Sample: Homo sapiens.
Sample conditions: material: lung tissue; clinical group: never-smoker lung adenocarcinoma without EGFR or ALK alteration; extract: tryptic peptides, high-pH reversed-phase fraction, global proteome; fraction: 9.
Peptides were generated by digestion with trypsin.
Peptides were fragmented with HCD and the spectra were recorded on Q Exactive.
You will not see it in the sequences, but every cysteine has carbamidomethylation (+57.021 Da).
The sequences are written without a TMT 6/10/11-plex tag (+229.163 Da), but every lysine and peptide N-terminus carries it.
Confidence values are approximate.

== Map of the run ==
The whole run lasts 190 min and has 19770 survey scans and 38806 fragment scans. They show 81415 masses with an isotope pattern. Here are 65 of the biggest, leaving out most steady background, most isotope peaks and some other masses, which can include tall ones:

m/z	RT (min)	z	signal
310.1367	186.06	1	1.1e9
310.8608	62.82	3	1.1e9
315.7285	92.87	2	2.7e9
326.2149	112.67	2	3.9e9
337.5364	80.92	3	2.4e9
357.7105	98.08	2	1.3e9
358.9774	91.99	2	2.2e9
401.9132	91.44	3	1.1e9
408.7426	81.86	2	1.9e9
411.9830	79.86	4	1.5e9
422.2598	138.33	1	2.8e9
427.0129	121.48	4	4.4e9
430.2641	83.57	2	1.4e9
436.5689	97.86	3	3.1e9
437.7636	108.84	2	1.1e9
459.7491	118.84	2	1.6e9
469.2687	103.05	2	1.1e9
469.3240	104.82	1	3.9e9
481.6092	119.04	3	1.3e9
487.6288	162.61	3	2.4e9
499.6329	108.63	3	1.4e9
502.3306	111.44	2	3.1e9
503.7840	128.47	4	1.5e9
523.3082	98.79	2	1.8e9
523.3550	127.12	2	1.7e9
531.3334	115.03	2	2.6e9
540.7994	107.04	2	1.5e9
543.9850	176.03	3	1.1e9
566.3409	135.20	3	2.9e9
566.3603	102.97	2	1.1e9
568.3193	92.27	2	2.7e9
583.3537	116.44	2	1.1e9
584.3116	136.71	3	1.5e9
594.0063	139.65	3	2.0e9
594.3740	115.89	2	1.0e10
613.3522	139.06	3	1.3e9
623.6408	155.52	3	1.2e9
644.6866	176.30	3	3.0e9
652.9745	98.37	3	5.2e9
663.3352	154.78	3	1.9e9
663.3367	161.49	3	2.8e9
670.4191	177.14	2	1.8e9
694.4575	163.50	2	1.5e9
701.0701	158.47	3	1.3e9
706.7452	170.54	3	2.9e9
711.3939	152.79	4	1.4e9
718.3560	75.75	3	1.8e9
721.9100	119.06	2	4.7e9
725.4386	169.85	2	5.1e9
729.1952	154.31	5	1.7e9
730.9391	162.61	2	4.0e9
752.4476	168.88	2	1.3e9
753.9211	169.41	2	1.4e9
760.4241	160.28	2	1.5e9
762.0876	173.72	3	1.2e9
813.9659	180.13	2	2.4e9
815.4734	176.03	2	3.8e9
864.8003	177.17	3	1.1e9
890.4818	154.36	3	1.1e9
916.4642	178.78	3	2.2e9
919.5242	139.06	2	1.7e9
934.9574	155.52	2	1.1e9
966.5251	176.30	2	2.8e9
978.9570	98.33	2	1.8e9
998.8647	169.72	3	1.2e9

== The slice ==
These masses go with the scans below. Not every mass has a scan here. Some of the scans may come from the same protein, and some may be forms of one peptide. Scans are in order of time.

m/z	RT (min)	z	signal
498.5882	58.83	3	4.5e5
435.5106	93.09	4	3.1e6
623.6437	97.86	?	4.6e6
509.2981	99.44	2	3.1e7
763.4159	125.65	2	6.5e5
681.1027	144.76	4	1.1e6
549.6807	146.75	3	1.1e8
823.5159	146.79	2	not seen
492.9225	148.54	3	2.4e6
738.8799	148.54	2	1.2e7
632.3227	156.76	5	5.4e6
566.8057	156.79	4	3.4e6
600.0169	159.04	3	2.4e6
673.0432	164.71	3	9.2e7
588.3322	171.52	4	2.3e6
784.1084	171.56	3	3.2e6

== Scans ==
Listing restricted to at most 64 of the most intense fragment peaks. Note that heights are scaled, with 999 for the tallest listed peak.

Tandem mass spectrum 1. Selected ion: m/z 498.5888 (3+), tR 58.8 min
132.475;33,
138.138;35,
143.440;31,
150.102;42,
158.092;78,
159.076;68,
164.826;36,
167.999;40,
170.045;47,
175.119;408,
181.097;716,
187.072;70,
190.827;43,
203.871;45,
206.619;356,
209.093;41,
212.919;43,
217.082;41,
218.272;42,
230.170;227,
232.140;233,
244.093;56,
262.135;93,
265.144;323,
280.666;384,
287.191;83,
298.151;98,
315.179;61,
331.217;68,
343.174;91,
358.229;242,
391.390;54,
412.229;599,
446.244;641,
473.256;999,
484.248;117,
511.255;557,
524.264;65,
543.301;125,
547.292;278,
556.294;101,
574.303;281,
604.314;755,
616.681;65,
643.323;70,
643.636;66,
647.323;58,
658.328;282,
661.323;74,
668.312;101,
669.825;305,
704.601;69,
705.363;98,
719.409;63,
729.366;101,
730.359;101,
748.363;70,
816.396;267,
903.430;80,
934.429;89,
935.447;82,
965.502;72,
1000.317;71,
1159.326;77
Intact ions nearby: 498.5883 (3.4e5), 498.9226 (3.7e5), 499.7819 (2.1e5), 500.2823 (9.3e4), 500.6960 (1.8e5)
Ions assigned: {"175.119": "y1 +R", "280.666": "y4(2+) +RQT", "511.255": "y9(2+)", "287.191": "b1 +G", "358.229": "b2 +A", "473.256": "b3 +D", "574.303": "b4 +T", "748.363": "b6 +SS", "934.429": "b8 +AD", "158.092": "y1-17", "543.301": "y4-17", "658.328": "y5-17", "729.366": "y6-17", "816.396": "y7-17", "903.430": "y8-17", "556.294": "b4-18", "643.323": "b5-18", "730.359": "b6-18", "343.174": "int ADR", "230.170": "tag ion"}
Shortlist:
1) GADTSSADRQTR, near certain, 99%
Protein: Kinesin-like protein KIF2A (KIF2A, O00139) (or a close relative)

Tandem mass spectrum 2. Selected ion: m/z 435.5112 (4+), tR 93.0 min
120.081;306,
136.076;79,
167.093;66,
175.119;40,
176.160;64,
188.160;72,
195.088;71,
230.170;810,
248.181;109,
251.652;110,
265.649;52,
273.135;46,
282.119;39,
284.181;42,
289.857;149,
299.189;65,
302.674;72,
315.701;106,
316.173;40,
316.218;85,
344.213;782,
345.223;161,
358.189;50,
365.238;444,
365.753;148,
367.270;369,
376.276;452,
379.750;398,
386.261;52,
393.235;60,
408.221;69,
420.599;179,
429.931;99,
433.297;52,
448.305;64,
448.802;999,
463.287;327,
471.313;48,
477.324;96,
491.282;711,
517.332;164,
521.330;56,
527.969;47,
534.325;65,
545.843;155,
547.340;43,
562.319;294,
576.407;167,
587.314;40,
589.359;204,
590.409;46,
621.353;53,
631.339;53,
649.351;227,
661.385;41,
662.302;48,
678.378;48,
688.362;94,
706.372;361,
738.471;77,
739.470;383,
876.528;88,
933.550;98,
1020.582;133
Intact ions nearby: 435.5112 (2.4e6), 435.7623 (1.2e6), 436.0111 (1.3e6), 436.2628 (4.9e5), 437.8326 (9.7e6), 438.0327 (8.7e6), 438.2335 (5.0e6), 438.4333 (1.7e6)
Ions assigned: {"376.276": "y1 +K", "367.270": "y2(2+) +K", "448.802": "y3(2+) +Y", "517.332": "y4(2+) +H", "345.223": "y4(3+)", "545.843": "y5(2+) +G", "589.359": "y6(2+) +S", "344.213": "b1 +N", "491.282": "b2 +F", "562.319": "b3 +A", "649.351": "b4 +S", "706.372": "b5 +G", "631.339": "b4-18", "688.362": "b5-18", "316.218": "a1", "463.287": "a2", "534.325": "a3", "621.353": "a4", "678.378": "a5", "167.093": "int GH-28", "195.088": "int GH", "282.119": "int SGH", "521.330": "int YK", "120.081": "imm. F", "136.076": "imm. Y", "230.170": "tag ion"}
Shortlist:
1) NFASGHYKK, near certain, 99%
Protein: Annexin A10 (ANXA10, Q9UJ72)

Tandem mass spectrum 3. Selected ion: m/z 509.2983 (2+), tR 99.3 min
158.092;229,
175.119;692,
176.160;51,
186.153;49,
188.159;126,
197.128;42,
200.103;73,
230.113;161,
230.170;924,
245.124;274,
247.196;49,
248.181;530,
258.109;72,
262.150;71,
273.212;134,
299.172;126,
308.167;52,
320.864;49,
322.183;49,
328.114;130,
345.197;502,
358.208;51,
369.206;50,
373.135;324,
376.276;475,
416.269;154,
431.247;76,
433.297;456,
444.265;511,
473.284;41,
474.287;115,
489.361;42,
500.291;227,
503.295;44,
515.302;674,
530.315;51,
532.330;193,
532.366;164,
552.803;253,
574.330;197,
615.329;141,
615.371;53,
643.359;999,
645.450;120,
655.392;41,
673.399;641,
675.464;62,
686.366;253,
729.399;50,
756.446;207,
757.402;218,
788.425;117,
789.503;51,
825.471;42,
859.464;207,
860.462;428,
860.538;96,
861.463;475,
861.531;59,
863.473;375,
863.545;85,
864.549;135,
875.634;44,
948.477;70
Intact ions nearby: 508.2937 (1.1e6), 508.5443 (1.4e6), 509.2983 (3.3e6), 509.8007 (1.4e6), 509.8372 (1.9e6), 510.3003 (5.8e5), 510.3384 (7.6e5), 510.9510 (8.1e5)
Ions assigned: {"175.119": "y1 +R", "262.150": "y2 +S", "503.295": "y4 +QL", "574.330": "y5 +A", "673.399": "y6 +V", "345.197": "b1 +D", "444.265": "b2 +V", "515.302": "b3 +A", "643.359": "b4 +Q", "756.446": "b5 +L", "158.092": "y1-17", "245.124": "y2-17", "358.208": "y3-17", "655.392": "y6-18", "825.471": "b6-18", "416.269": "a2", "500.291": "p-18(2+)", "200.103": "int AQ", "299.172": "int VAQ", "230.170": "tag ion"}
Shortlist:
1) DVAQLSR, near certain, 99%
Protein: Regulator of microtubule dynamics protein 1 (RMDN1, Q96DB5)

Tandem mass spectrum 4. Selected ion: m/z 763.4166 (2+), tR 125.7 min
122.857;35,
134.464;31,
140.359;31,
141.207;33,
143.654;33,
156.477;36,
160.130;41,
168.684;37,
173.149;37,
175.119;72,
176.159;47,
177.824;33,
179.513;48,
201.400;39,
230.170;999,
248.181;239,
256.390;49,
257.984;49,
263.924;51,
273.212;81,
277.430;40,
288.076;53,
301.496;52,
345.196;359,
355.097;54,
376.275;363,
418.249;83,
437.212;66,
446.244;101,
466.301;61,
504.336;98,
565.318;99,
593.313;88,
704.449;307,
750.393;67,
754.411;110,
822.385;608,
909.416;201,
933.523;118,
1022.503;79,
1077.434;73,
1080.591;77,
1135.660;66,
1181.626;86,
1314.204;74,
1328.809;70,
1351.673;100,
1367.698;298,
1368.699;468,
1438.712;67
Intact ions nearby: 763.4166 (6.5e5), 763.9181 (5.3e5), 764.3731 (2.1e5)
Ions assigned: {"376.275": "y1 +K", "504.336": "y2 +Q", "704.449": "y4 +SL", "933.523": "y6 +ND", "1080.591": "y7 +F", "1181.626": "y8 +T", "345.196": "b1 +D", "446.244": "b2 +T", "593.313": "b3 +F", "822.385": "b5 +ND", "909.416": "b6 +S", "1022.503": "b7 +L", "418.249": "a2", "565.318": "a3", "754.411": "p-18(2+)", "230.170": "tag ion"}
Shortlist:
1) DTFNDSLQK, near certain, 99%
Protein: Isoform 5 of Synaptotagmin-like protein 2 (SYTL2, Q9HCH5-7)

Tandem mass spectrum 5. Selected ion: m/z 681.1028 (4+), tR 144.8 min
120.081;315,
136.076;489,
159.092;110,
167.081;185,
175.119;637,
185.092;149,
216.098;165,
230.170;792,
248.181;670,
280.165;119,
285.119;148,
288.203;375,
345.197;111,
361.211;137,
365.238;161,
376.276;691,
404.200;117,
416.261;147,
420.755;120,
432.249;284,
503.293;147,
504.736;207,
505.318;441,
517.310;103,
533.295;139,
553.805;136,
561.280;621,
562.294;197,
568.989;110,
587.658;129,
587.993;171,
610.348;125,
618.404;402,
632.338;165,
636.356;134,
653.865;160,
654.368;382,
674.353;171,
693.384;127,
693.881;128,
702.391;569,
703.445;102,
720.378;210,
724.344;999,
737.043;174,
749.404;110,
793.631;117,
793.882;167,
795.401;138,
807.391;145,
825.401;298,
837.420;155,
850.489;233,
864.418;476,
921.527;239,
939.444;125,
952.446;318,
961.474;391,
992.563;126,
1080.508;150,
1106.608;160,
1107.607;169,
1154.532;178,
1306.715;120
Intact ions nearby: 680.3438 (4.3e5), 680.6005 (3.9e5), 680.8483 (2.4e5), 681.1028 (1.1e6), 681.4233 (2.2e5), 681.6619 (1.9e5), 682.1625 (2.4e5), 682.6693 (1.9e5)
Ions assigned: {"175.119": "y1 +R", "416.261": "y3 +LQ", "517.310": "y4 +T", "654.368": "y5 +H", "361.211": "b1 +M", "432.249": "b2 +A", "825.401": "b5 +EYT", "939.444": "b6 +N", "1154.532": "b9 +SAG", "636.356": "y5-18", "850.489": "y7-64", "921.527": "y8-64", "992.563": "y9-64", "1106.608": "y10-64", "1306.715": "y12-64", "807.391": "b5-18", "533.295": "a3", "216.098": "int SAG", "136.076": "imm. Y", "230.170": "tag ion", "1107.607": "y10-64 M+1"}
Shortlist:
1) MAEYTNSAGVPSLNAALM[+15.9949]HTLQR selected as M+1, likely, 80%
2) MAEYTNSAGVP[+15.9949]SLNAALMHTLQR selected as M+1, long shot, 5%
The peaks do not settle the modification site.
Protein: Golgi SNAP receptor complex member 1 (GOSR1, O95249)

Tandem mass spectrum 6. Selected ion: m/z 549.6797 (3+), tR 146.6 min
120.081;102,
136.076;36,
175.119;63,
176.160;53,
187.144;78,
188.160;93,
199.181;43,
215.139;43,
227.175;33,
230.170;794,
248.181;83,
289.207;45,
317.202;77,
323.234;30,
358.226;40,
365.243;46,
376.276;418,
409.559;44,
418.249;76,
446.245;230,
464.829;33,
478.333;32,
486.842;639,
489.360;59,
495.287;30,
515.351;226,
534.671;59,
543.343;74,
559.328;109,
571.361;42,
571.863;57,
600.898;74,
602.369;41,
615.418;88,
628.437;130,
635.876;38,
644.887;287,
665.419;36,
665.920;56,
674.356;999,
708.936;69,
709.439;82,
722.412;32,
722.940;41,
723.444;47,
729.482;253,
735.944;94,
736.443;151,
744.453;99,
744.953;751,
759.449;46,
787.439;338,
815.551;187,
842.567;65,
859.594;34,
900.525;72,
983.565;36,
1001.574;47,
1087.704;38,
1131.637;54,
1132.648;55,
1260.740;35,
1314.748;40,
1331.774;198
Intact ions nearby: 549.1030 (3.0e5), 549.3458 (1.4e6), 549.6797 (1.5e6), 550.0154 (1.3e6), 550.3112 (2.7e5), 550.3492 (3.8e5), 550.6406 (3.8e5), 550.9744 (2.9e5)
Ions assigned: {"376.276": "y1 +K", "323.234": "y3(2+) +IR", "859.594": "y5 +LT", "486.842": "y6(2+) +L", "1087.704": "y7 +D", "600.898": "y8(2+) +I", "665.419": "y9(2+) +E", "317.202": "b1 +S", "446.245": "b2 +E", "559.328": "b3 +I", "674.356": "b4 +D", "787.439": "b5 +L", "900.525": "b6 +L", "1001.574": "b7 +T", "635.876": "b9(2+) +IR", "515.351": "y2-17", "628.437": "y3-17", "729.482": "y4-17", "365.243": "y4-17(2+)", "842.567": "y5-17", "478.333": "y6-17(2+)", "983.565": "b7-18", "289.207": "a1", "418.249": "a2", "759.449": "a5", "543.343": "p-18(3+)", "187.144": "int LT-28", "199.181": "int LL-28", "215.139": "int LT", "227.175": "int LL", "230.170": "tag ion", "665.920": "y9(2+) M+1"}
Shortlist:
1) SEIDLLTIRK selected as M+1, near certain, 99%
Protein: Annexin A10 (ANXA10, Q9UJ72)

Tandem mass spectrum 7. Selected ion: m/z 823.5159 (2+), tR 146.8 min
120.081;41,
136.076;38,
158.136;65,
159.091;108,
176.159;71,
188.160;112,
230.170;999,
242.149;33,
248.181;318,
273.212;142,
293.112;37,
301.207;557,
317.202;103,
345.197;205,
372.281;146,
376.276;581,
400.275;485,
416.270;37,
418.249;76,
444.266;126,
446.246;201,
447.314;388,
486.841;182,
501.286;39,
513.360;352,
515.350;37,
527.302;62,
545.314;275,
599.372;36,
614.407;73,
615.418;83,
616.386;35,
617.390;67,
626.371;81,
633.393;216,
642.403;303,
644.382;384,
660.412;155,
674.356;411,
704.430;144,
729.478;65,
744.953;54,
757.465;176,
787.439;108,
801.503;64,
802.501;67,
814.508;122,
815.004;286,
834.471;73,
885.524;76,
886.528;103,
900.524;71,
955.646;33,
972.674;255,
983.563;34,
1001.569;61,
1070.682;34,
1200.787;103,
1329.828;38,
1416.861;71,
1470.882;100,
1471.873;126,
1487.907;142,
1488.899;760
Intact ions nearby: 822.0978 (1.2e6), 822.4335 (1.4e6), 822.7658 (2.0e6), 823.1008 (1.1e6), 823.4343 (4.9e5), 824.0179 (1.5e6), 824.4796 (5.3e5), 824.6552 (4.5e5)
Ions assigned: {"376.276": "y1 +K", "972.674": "y6", "486.841": "y6(2+)", "1200.787": "y8 +ID", "1329.828": "y9 +E", "317.202": "b1 +S", "446.246": "b2 +E", "674.356": "b4 +ID", "787.439": "b5 +L", "900.524": "b6 +L", "1001.569": "b7 +T", "515.350": "y2-17", "729.478": "y4-17", "955.646": "y6-17", "1070.682": "y7-17", "983.563": "b7-18", "418.249": "a2", "814.508": "p-18(2+)", "815.004": "p-17(2+)", "230.170": "tag ion"}
Shortlist:
1) SEIDLLTIRK, near certain, 99%
Protein: Annexin A10 (ANXA10, Q9UJ72)

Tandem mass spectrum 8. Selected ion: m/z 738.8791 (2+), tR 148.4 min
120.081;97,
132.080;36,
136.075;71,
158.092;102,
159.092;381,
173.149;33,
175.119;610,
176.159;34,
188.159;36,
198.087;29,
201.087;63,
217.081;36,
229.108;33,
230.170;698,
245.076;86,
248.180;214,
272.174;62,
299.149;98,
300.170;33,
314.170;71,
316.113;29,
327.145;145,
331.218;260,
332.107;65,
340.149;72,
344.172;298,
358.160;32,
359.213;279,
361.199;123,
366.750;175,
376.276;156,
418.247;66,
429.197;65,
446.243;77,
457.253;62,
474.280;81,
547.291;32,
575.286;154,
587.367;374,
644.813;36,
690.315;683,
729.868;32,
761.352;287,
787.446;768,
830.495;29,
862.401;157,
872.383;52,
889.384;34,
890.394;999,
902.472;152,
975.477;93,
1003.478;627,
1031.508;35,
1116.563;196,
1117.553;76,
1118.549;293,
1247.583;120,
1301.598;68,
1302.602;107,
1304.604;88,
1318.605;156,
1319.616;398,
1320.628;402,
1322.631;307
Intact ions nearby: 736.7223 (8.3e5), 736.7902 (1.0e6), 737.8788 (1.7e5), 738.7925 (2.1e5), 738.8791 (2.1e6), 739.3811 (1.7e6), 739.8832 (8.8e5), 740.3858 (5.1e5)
Ions assigned: {"175.119": "y1 +R", "361.199": "y2 +W", "474.280": "y3 +L", "587.367": "y4 +L", "787.446": "y6 +AE", "902.472": "y7 +D", "1031.508": "y8 +E", "1118.549": "y9 +S", "359.213": "b1 +E", "446.243": "b2 +S", "575.286": "b3 +E", "690.315": "b4 +D", "761.352": "b5 +A", "890.394": "b6 +E", "1003.478": "b7 +L", "1116.563": "b8 +L", "158.092": "y1-17", "344.172": "y2-17", "457.253": "y3-17", "872.383": "b6-18", "331.218": "a1", "418.247": "a2", "547.291": "a3", "862.401": "a6", "975.477": "a7", "729.868": "p-18(2+)", "201.087": "int AE", "217.081": "int SE", "245.076": "int ED", "272.174": "int LW-28", "300.170": "int LW", "314.170": "int AEL", "316.113": "int EDA", "332.107": "int SED", "429.197": "int DAEL", "159.092": "imm. W", "230.170": "tag ion"}
Shortlist:
1) ESEDAELLWR, near certain, 99%
Protein: Regulator of microtubule dynamics protein 1 (RMDN1, Q96DB5)

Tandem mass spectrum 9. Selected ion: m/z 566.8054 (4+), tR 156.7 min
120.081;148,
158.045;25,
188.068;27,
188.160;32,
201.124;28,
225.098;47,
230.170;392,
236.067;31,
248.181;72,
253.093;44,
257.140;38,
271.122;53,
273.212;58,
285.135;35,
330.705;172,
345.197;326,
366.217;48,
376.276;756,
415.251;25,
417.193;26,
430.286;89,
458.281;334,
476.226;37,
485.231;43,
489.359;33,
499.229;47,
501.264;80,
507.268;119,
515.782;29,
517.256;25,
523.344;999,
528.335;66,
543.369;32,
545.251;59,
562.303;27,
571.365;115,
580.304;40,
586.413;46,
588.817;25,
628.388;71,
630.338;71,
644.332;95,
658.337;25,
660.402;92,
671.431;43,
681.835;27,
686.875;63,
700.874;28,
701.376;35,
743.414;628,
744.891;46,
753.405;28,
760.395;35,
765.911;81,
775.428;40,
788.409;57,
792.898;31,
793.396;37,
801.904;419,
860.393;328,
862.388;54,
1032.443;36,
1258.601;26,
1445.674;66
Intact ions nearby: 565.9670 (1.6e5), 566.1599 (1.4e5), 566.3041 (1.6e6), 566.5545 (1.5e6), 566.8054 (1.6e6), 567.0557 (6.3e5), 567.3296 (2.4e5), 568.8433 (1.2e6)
Ions assigned: {"376.276": "y1 +K", "523.344": "y2 +F", "660.402": "y3 +H", "330.705": "y3(2+)", "775.428": "y4 +D", "760.395": "y10(2+)", "507.268": "y10(3+)", "345.197": "b1 +D", "458.281": "b2 +L", "571.365": "b3 +I", "628.388": "b4 +G", "743.414": "b5 +D", "515.782": "b7(2+) +MR", "580.304": "b8(2+) +E", "644.332": "b9(2+) +Q", "700.874": "b10(2+) +L", "801.904": "b12(2+) +SD", "792.898": "b12-18(2+)", "793.396": "b12-17(2+)", "430.286": "a2", "543.369": "a3", "201.124": "int LS", "225.098": "int DH-28", "253.093": "int DH", "257.140": "int HF-28", "285.135": "int HF", "417.193": "int MRE", "545.251": "int MREQ", "120.081": "imm. F", "230.170": "tag ion", "701.376": "b10(2+) M+1"}
Shortlist:
1) DLIGDMREQLSDHFK selected as M+2, near certain, 99%
Protein: Annexin A10 (ANXA10, Q9UJ72)

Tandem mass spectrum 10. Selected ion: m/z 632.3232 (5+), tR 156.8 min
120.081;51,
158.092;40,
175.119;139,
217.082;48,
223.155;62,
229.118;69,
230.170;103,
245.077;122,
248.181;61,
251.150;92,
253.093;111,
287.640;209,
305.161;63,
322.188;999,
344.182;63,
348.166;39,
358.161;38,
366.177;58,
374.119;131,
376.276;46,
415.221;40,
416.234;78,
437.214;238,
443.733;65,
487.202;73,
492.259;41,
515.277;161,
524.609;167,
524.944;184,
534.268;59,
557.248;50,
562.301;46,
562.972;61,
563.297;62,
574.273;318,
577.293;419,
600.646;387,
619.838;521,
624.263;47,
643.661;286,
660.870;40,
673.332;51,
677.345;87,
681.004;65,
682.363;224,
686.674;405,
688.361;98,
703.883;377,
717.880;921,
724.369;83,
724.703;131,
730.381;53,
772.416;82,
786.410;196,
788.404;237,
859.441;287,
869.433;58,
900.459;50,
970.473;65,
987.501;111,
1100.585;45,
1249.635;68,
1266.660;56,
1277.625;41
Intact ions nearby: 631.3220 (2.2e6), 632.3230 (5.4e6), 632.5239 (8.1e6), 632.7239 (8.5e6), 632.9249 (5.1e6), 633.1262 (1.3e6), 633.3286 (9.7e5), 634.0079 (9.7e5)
Ions assigned: {"175.119": "y1 +R", "322.188": "y2 +F", "437.214": "y3 +D", "574.273": "y4 +H", "287.640": "y4(2+)", "344.182": "y5(2+) +L", "788.404": "y6 +T", "859.441": "y7 +A", "987.501": "y8 +Q", "1100.585": "y9 +L", "416.234": "b2 +GE", "673.332": "b5 +AGE", "415.221": "b6(2+) +R", "443.733": "b7(2+) +G", "492.259": "b8(2+) +P", "577.293": "b10(2+) +P[+15.9949]G", "1266.660": "b11 +L", "682.363": "b12(2+) +P", "717.880": "b13(2+) +A", "786.410": "b14(2+) +H", "524.609": "b14(3+)", "562.301": "b15(3+) +L", "900.459": "b16(2+) +D", "600.646": "b16(3+)", "643.661": "b17(3+) +E", "686.674": "b18(3+) +E", "724.369": "b19(3+) +L", "158.092": "y1-17", "305.161": "y2-17", "557.248": "y4-17", "970.473": "y8-17", "869.433": "b7-17", "1249.635": "b11-17", "217.082": "int DE-28", "223.155": "int HL-28", "229.118": "int LD", "245.077": "int DE", "251.150": "int HL", "253.093": "int HD", "358.161": "int LDE", "366.177": "int HLD", "374.119": "int DEE", "487.202": "int LDEE", "534.268": "int PAHLD", "120.081": "imm. F", "230.170": "tag ion", "524.944": "b14(3+) M+1", "724.703": "b19(3+) M+1"}
Shortlist:
1) GEAGERGPP[+15.9949]GLPAHLDEELQATLHDFR, likely, 70%
Protein: Pulmonary surfactant-associated protein A2 (SFTPA2, Q8IWL1), if the peptide is right

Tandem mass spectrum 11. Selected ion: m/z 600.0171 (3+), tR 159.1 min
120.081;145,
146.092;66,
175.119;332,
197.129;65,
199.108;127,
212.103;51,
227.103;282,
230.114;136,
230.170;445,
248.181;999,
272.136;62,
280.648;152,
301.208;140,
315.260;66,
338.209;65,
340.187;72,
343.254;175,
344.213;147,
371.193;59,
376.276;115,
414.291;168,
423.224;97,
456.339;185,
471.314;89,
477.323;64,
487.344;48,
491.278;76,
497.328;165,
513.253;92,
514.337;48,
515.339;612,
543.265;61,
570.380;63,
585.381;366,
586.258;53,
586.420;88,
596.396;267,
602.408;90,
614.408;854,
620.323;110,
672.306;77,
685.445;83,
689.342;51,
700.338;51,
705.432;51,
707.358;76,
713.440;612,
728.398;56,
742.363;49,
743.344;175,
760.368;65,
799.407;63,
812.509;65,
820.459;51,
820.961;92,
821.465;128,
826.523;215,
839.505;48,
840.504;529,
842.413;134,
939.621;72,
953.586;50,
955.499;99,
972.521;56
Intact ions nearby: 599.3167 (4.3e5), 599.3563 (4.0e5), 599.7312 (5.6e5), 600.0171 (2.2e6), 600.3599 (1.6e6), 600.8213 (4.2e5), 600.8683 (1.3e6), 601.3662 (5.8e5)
Ions assigned: {"175.119": "y1 +R", "280.648": "y4(2+) +NRD", "760.368": "y6 +AE", "972.521": "y8 +LV", "728.398": "y12(2+)", "343.254": "b1 +L", "456.339": "b2 +L", "585.381": "b3 +E", "713.440": "b4 +Q", "826.523": "b5 +I", "272.136": "y2-18", "543.265": "y4-17", "672.306": "y5-17", "742.363": "y6-18", "743.344": "y6-17", "842.413": "y7-17", "955.499": "y8-17", "315.260": "a1", "685.445": "a4", "371.193": "int LEQ", "230.170": "tag ion"}
Shortlist:
1) LLEQILVAENRDR, near certain, 99%
Protein: NAD(+) hydrolase SARM1 (SARM1, Q6SZW1)

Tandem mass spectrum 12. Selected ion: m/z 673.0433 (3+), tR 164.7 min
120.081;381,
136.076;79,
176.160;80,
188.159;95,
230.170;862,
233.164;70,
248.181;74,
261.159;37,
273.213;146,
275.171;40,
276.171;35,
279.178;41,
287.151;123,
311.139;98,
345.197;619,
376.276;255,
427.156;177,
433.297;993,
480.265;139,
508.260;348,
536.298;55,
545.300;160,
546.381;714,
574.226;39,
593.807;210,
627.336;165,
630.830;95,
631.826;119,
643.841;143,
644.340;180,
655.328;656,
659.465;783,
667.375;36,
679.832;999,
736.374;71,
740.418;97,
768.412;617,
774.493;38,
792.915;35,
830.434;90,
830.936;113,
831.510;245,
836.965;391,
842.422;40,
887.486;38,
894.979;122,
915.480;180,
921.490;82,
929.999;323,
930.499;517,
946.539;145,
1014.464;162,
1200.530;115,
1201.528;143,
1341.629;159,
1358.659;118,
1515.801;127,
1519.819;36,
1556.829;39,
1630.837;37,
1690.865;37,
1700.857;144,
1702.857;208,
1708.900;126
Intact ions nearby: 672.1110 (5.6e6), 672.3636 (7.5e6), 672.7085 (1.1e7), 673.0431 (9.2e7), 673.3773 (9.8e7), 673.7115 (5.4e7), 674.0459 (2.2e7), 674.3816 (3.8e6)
Ions assigned: {"376.276": "y1 +K", "433.297": "y2 +G", "546.381": "y3 +L", "659.465": "y4 +I", "774.493": "y5 +D", "831.510": "y6 +G", "946.539": "y7 +D", "836.965": "y12(2+)", "345.197": "b1 +D", "508.260": "b2 +Y", "655.328": "b3 +F", "768.412": "b4 +L", "915.480": "b5 +F", "536.298": "b6(2+) +R", "593.807": "b7(2+) +D", "1358.659": "b9 +GD", "679.832": "b9(2+)", "736.374": "b10(2+) +I", "792.915": "b11(2+) +L", "1341.629": "b9-17", "480.265": "a2", "627.336": "a3", "740.418": "a4", "887.486": "a5", "233.164": "int FL-28", "261.159": "int FL", "311.139": "int YF", "120.081": "imm. F", "136.076": "imm. Y", "230.170": "tag ion"}
Shortlist:
1) DYFLFRDGDILGK, near certain, 99%
Protein: 10 kDa heat shock protein, mitochondrial (HSPE1, P61604)

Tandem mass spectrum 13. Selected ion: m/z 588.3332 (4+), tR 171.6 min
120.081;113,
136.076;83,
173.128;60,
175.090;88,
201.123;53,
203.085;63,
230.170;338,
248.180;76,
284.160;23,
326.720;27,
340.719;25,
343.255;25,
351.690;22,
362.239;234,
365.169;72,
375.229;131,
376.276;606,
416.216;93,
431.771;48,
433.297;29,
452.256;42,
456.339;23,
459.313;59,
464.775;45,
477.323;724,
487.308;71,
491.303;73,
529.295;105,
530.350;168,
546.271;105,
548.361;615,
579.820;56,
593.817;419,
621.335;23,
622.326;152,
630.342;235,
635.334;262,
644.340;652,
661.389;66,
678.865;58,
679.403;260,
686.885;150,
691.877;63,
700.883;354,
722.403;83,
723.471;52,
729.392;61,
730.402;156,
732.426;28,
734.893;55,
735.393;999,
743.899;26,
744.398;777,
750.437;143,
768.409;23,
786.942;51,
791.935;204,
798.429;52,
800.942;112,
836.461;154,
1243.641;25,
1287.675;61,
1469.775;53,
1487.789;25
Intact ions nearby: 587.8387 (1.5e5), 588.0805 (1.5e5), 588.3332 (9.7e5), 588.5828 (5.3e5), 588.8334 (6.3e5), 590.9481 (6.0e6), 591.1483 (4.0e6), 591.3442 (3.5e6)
Ions assigned: {"376.276": "y1 +K", "477.323": "y2 +T", "548.361": "y3 +A", "679.403": "y4 +M", "750.437": "y5 +A", "546.271": "b3 +NSD", "351.690": "b4(2+) +R", "464.775": "b6(2+) +LI", "529.295": "b7(2+) +E", "593.817": "b8(2+) +E", "1287.675": "b9 +T", "644.340": "b9(2+)", "700.883": "b10(2+) +I", "1487.789": "b11 +S", "744.398": "b11(2+)", "800.942": "b12(2+) +I", "836.461": "b13(2+) +A", "459.313": "y2-18", "530.350": "y3-18", "661.389": "y4-18", "732.426": "y5-18", "798.429": "b5-17", "635.334": "b9-18(2+)", "691.877": "b10-18(2+)", "1469.775": "b11-18", "735.393": "b11-18(2+)", "791.935": "b12-18(2+)", "173.128": "int IS-28", "175.090": "int AM-28", "201.123": "int IS", "203.085": "int AM", "230.170": "tag ion"}
Shortlist:
1) NSDRLIEETISIAMATK, near certain, 99%
Protein: Golgi SNAP receptor complex member 1 (GOSR1, O95249)

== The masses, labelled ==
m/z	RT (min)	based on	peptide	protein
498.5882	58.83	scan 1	GADTSSADRQTR	KIF2A (or a close relative)
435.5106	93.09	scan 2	NFASGHYKK	ANXA10
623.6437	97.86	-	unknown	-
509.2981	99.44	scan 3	DVAQLSR	RMDN1
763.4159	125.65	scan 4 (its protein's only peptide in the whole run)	DTFNDSLQK	SYTL2 (rests on one peptide)
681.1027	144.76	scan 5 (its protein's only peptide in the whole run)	MAEYTNSAGVPSLNAALM[+15.9949]HTLQR selected as M+1 (site uncertain)	GOSR1 (rests on one peptide)
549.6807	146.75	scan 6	SEIDLLTIRK selected as M+1	ANXA10
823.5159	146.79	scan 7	SEIDLLTIRK	ANXA10
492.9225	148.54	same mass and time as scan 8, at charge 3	ESEDAELLWR	RMDN1
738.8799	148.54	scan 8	ESEDAELLWR	RMDN1
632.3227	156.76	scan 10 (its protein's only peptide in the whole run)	GEAGERGPP[+15.9949]GLPAHLDEELQATLHDFR (uncertain)	SFTPA2, if the peptide is right (rests on one peptide)
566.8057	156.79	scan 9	DLIGDMREQLSDHFK selected as M+2	ANXA10
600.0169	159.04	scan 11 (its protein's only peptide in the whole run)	LLEQILVAENRDR	SARM1 (rests on one peptide)
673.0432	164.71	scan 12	DYFLFRDGDILGK	HSPE1
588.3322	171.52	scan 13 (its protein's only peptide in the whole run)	NSDRLIEETISIAMATK	GOSR1 (rests on one peptide)
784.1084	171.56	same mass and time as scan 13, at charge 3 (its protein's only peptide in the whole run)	NSDRLIEETISIAMATK	GOSR1 (rests on one peptide)

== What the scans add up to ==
- Scans 2, 6, 7 and 9: 3 peptides of Annexin A10 (ANXA10, Q9UJ72). These scans cover residues 66-80, 278-287 and 303-311 of its 324 residues.
- Scans 3 and 8: 2 peptides of Regulator of microtubule dynamics protein 1 (RMDN1, Q96DB5). These scans cover residues 111-120 and 127-133 of its 314 residues.
- Scans 5 and 13: 2 peptides of Golgi SNAP receptor complex member 1 (GOSR1, O95249). These scans cover residues 88-110 and 172-188 of its 250 residues.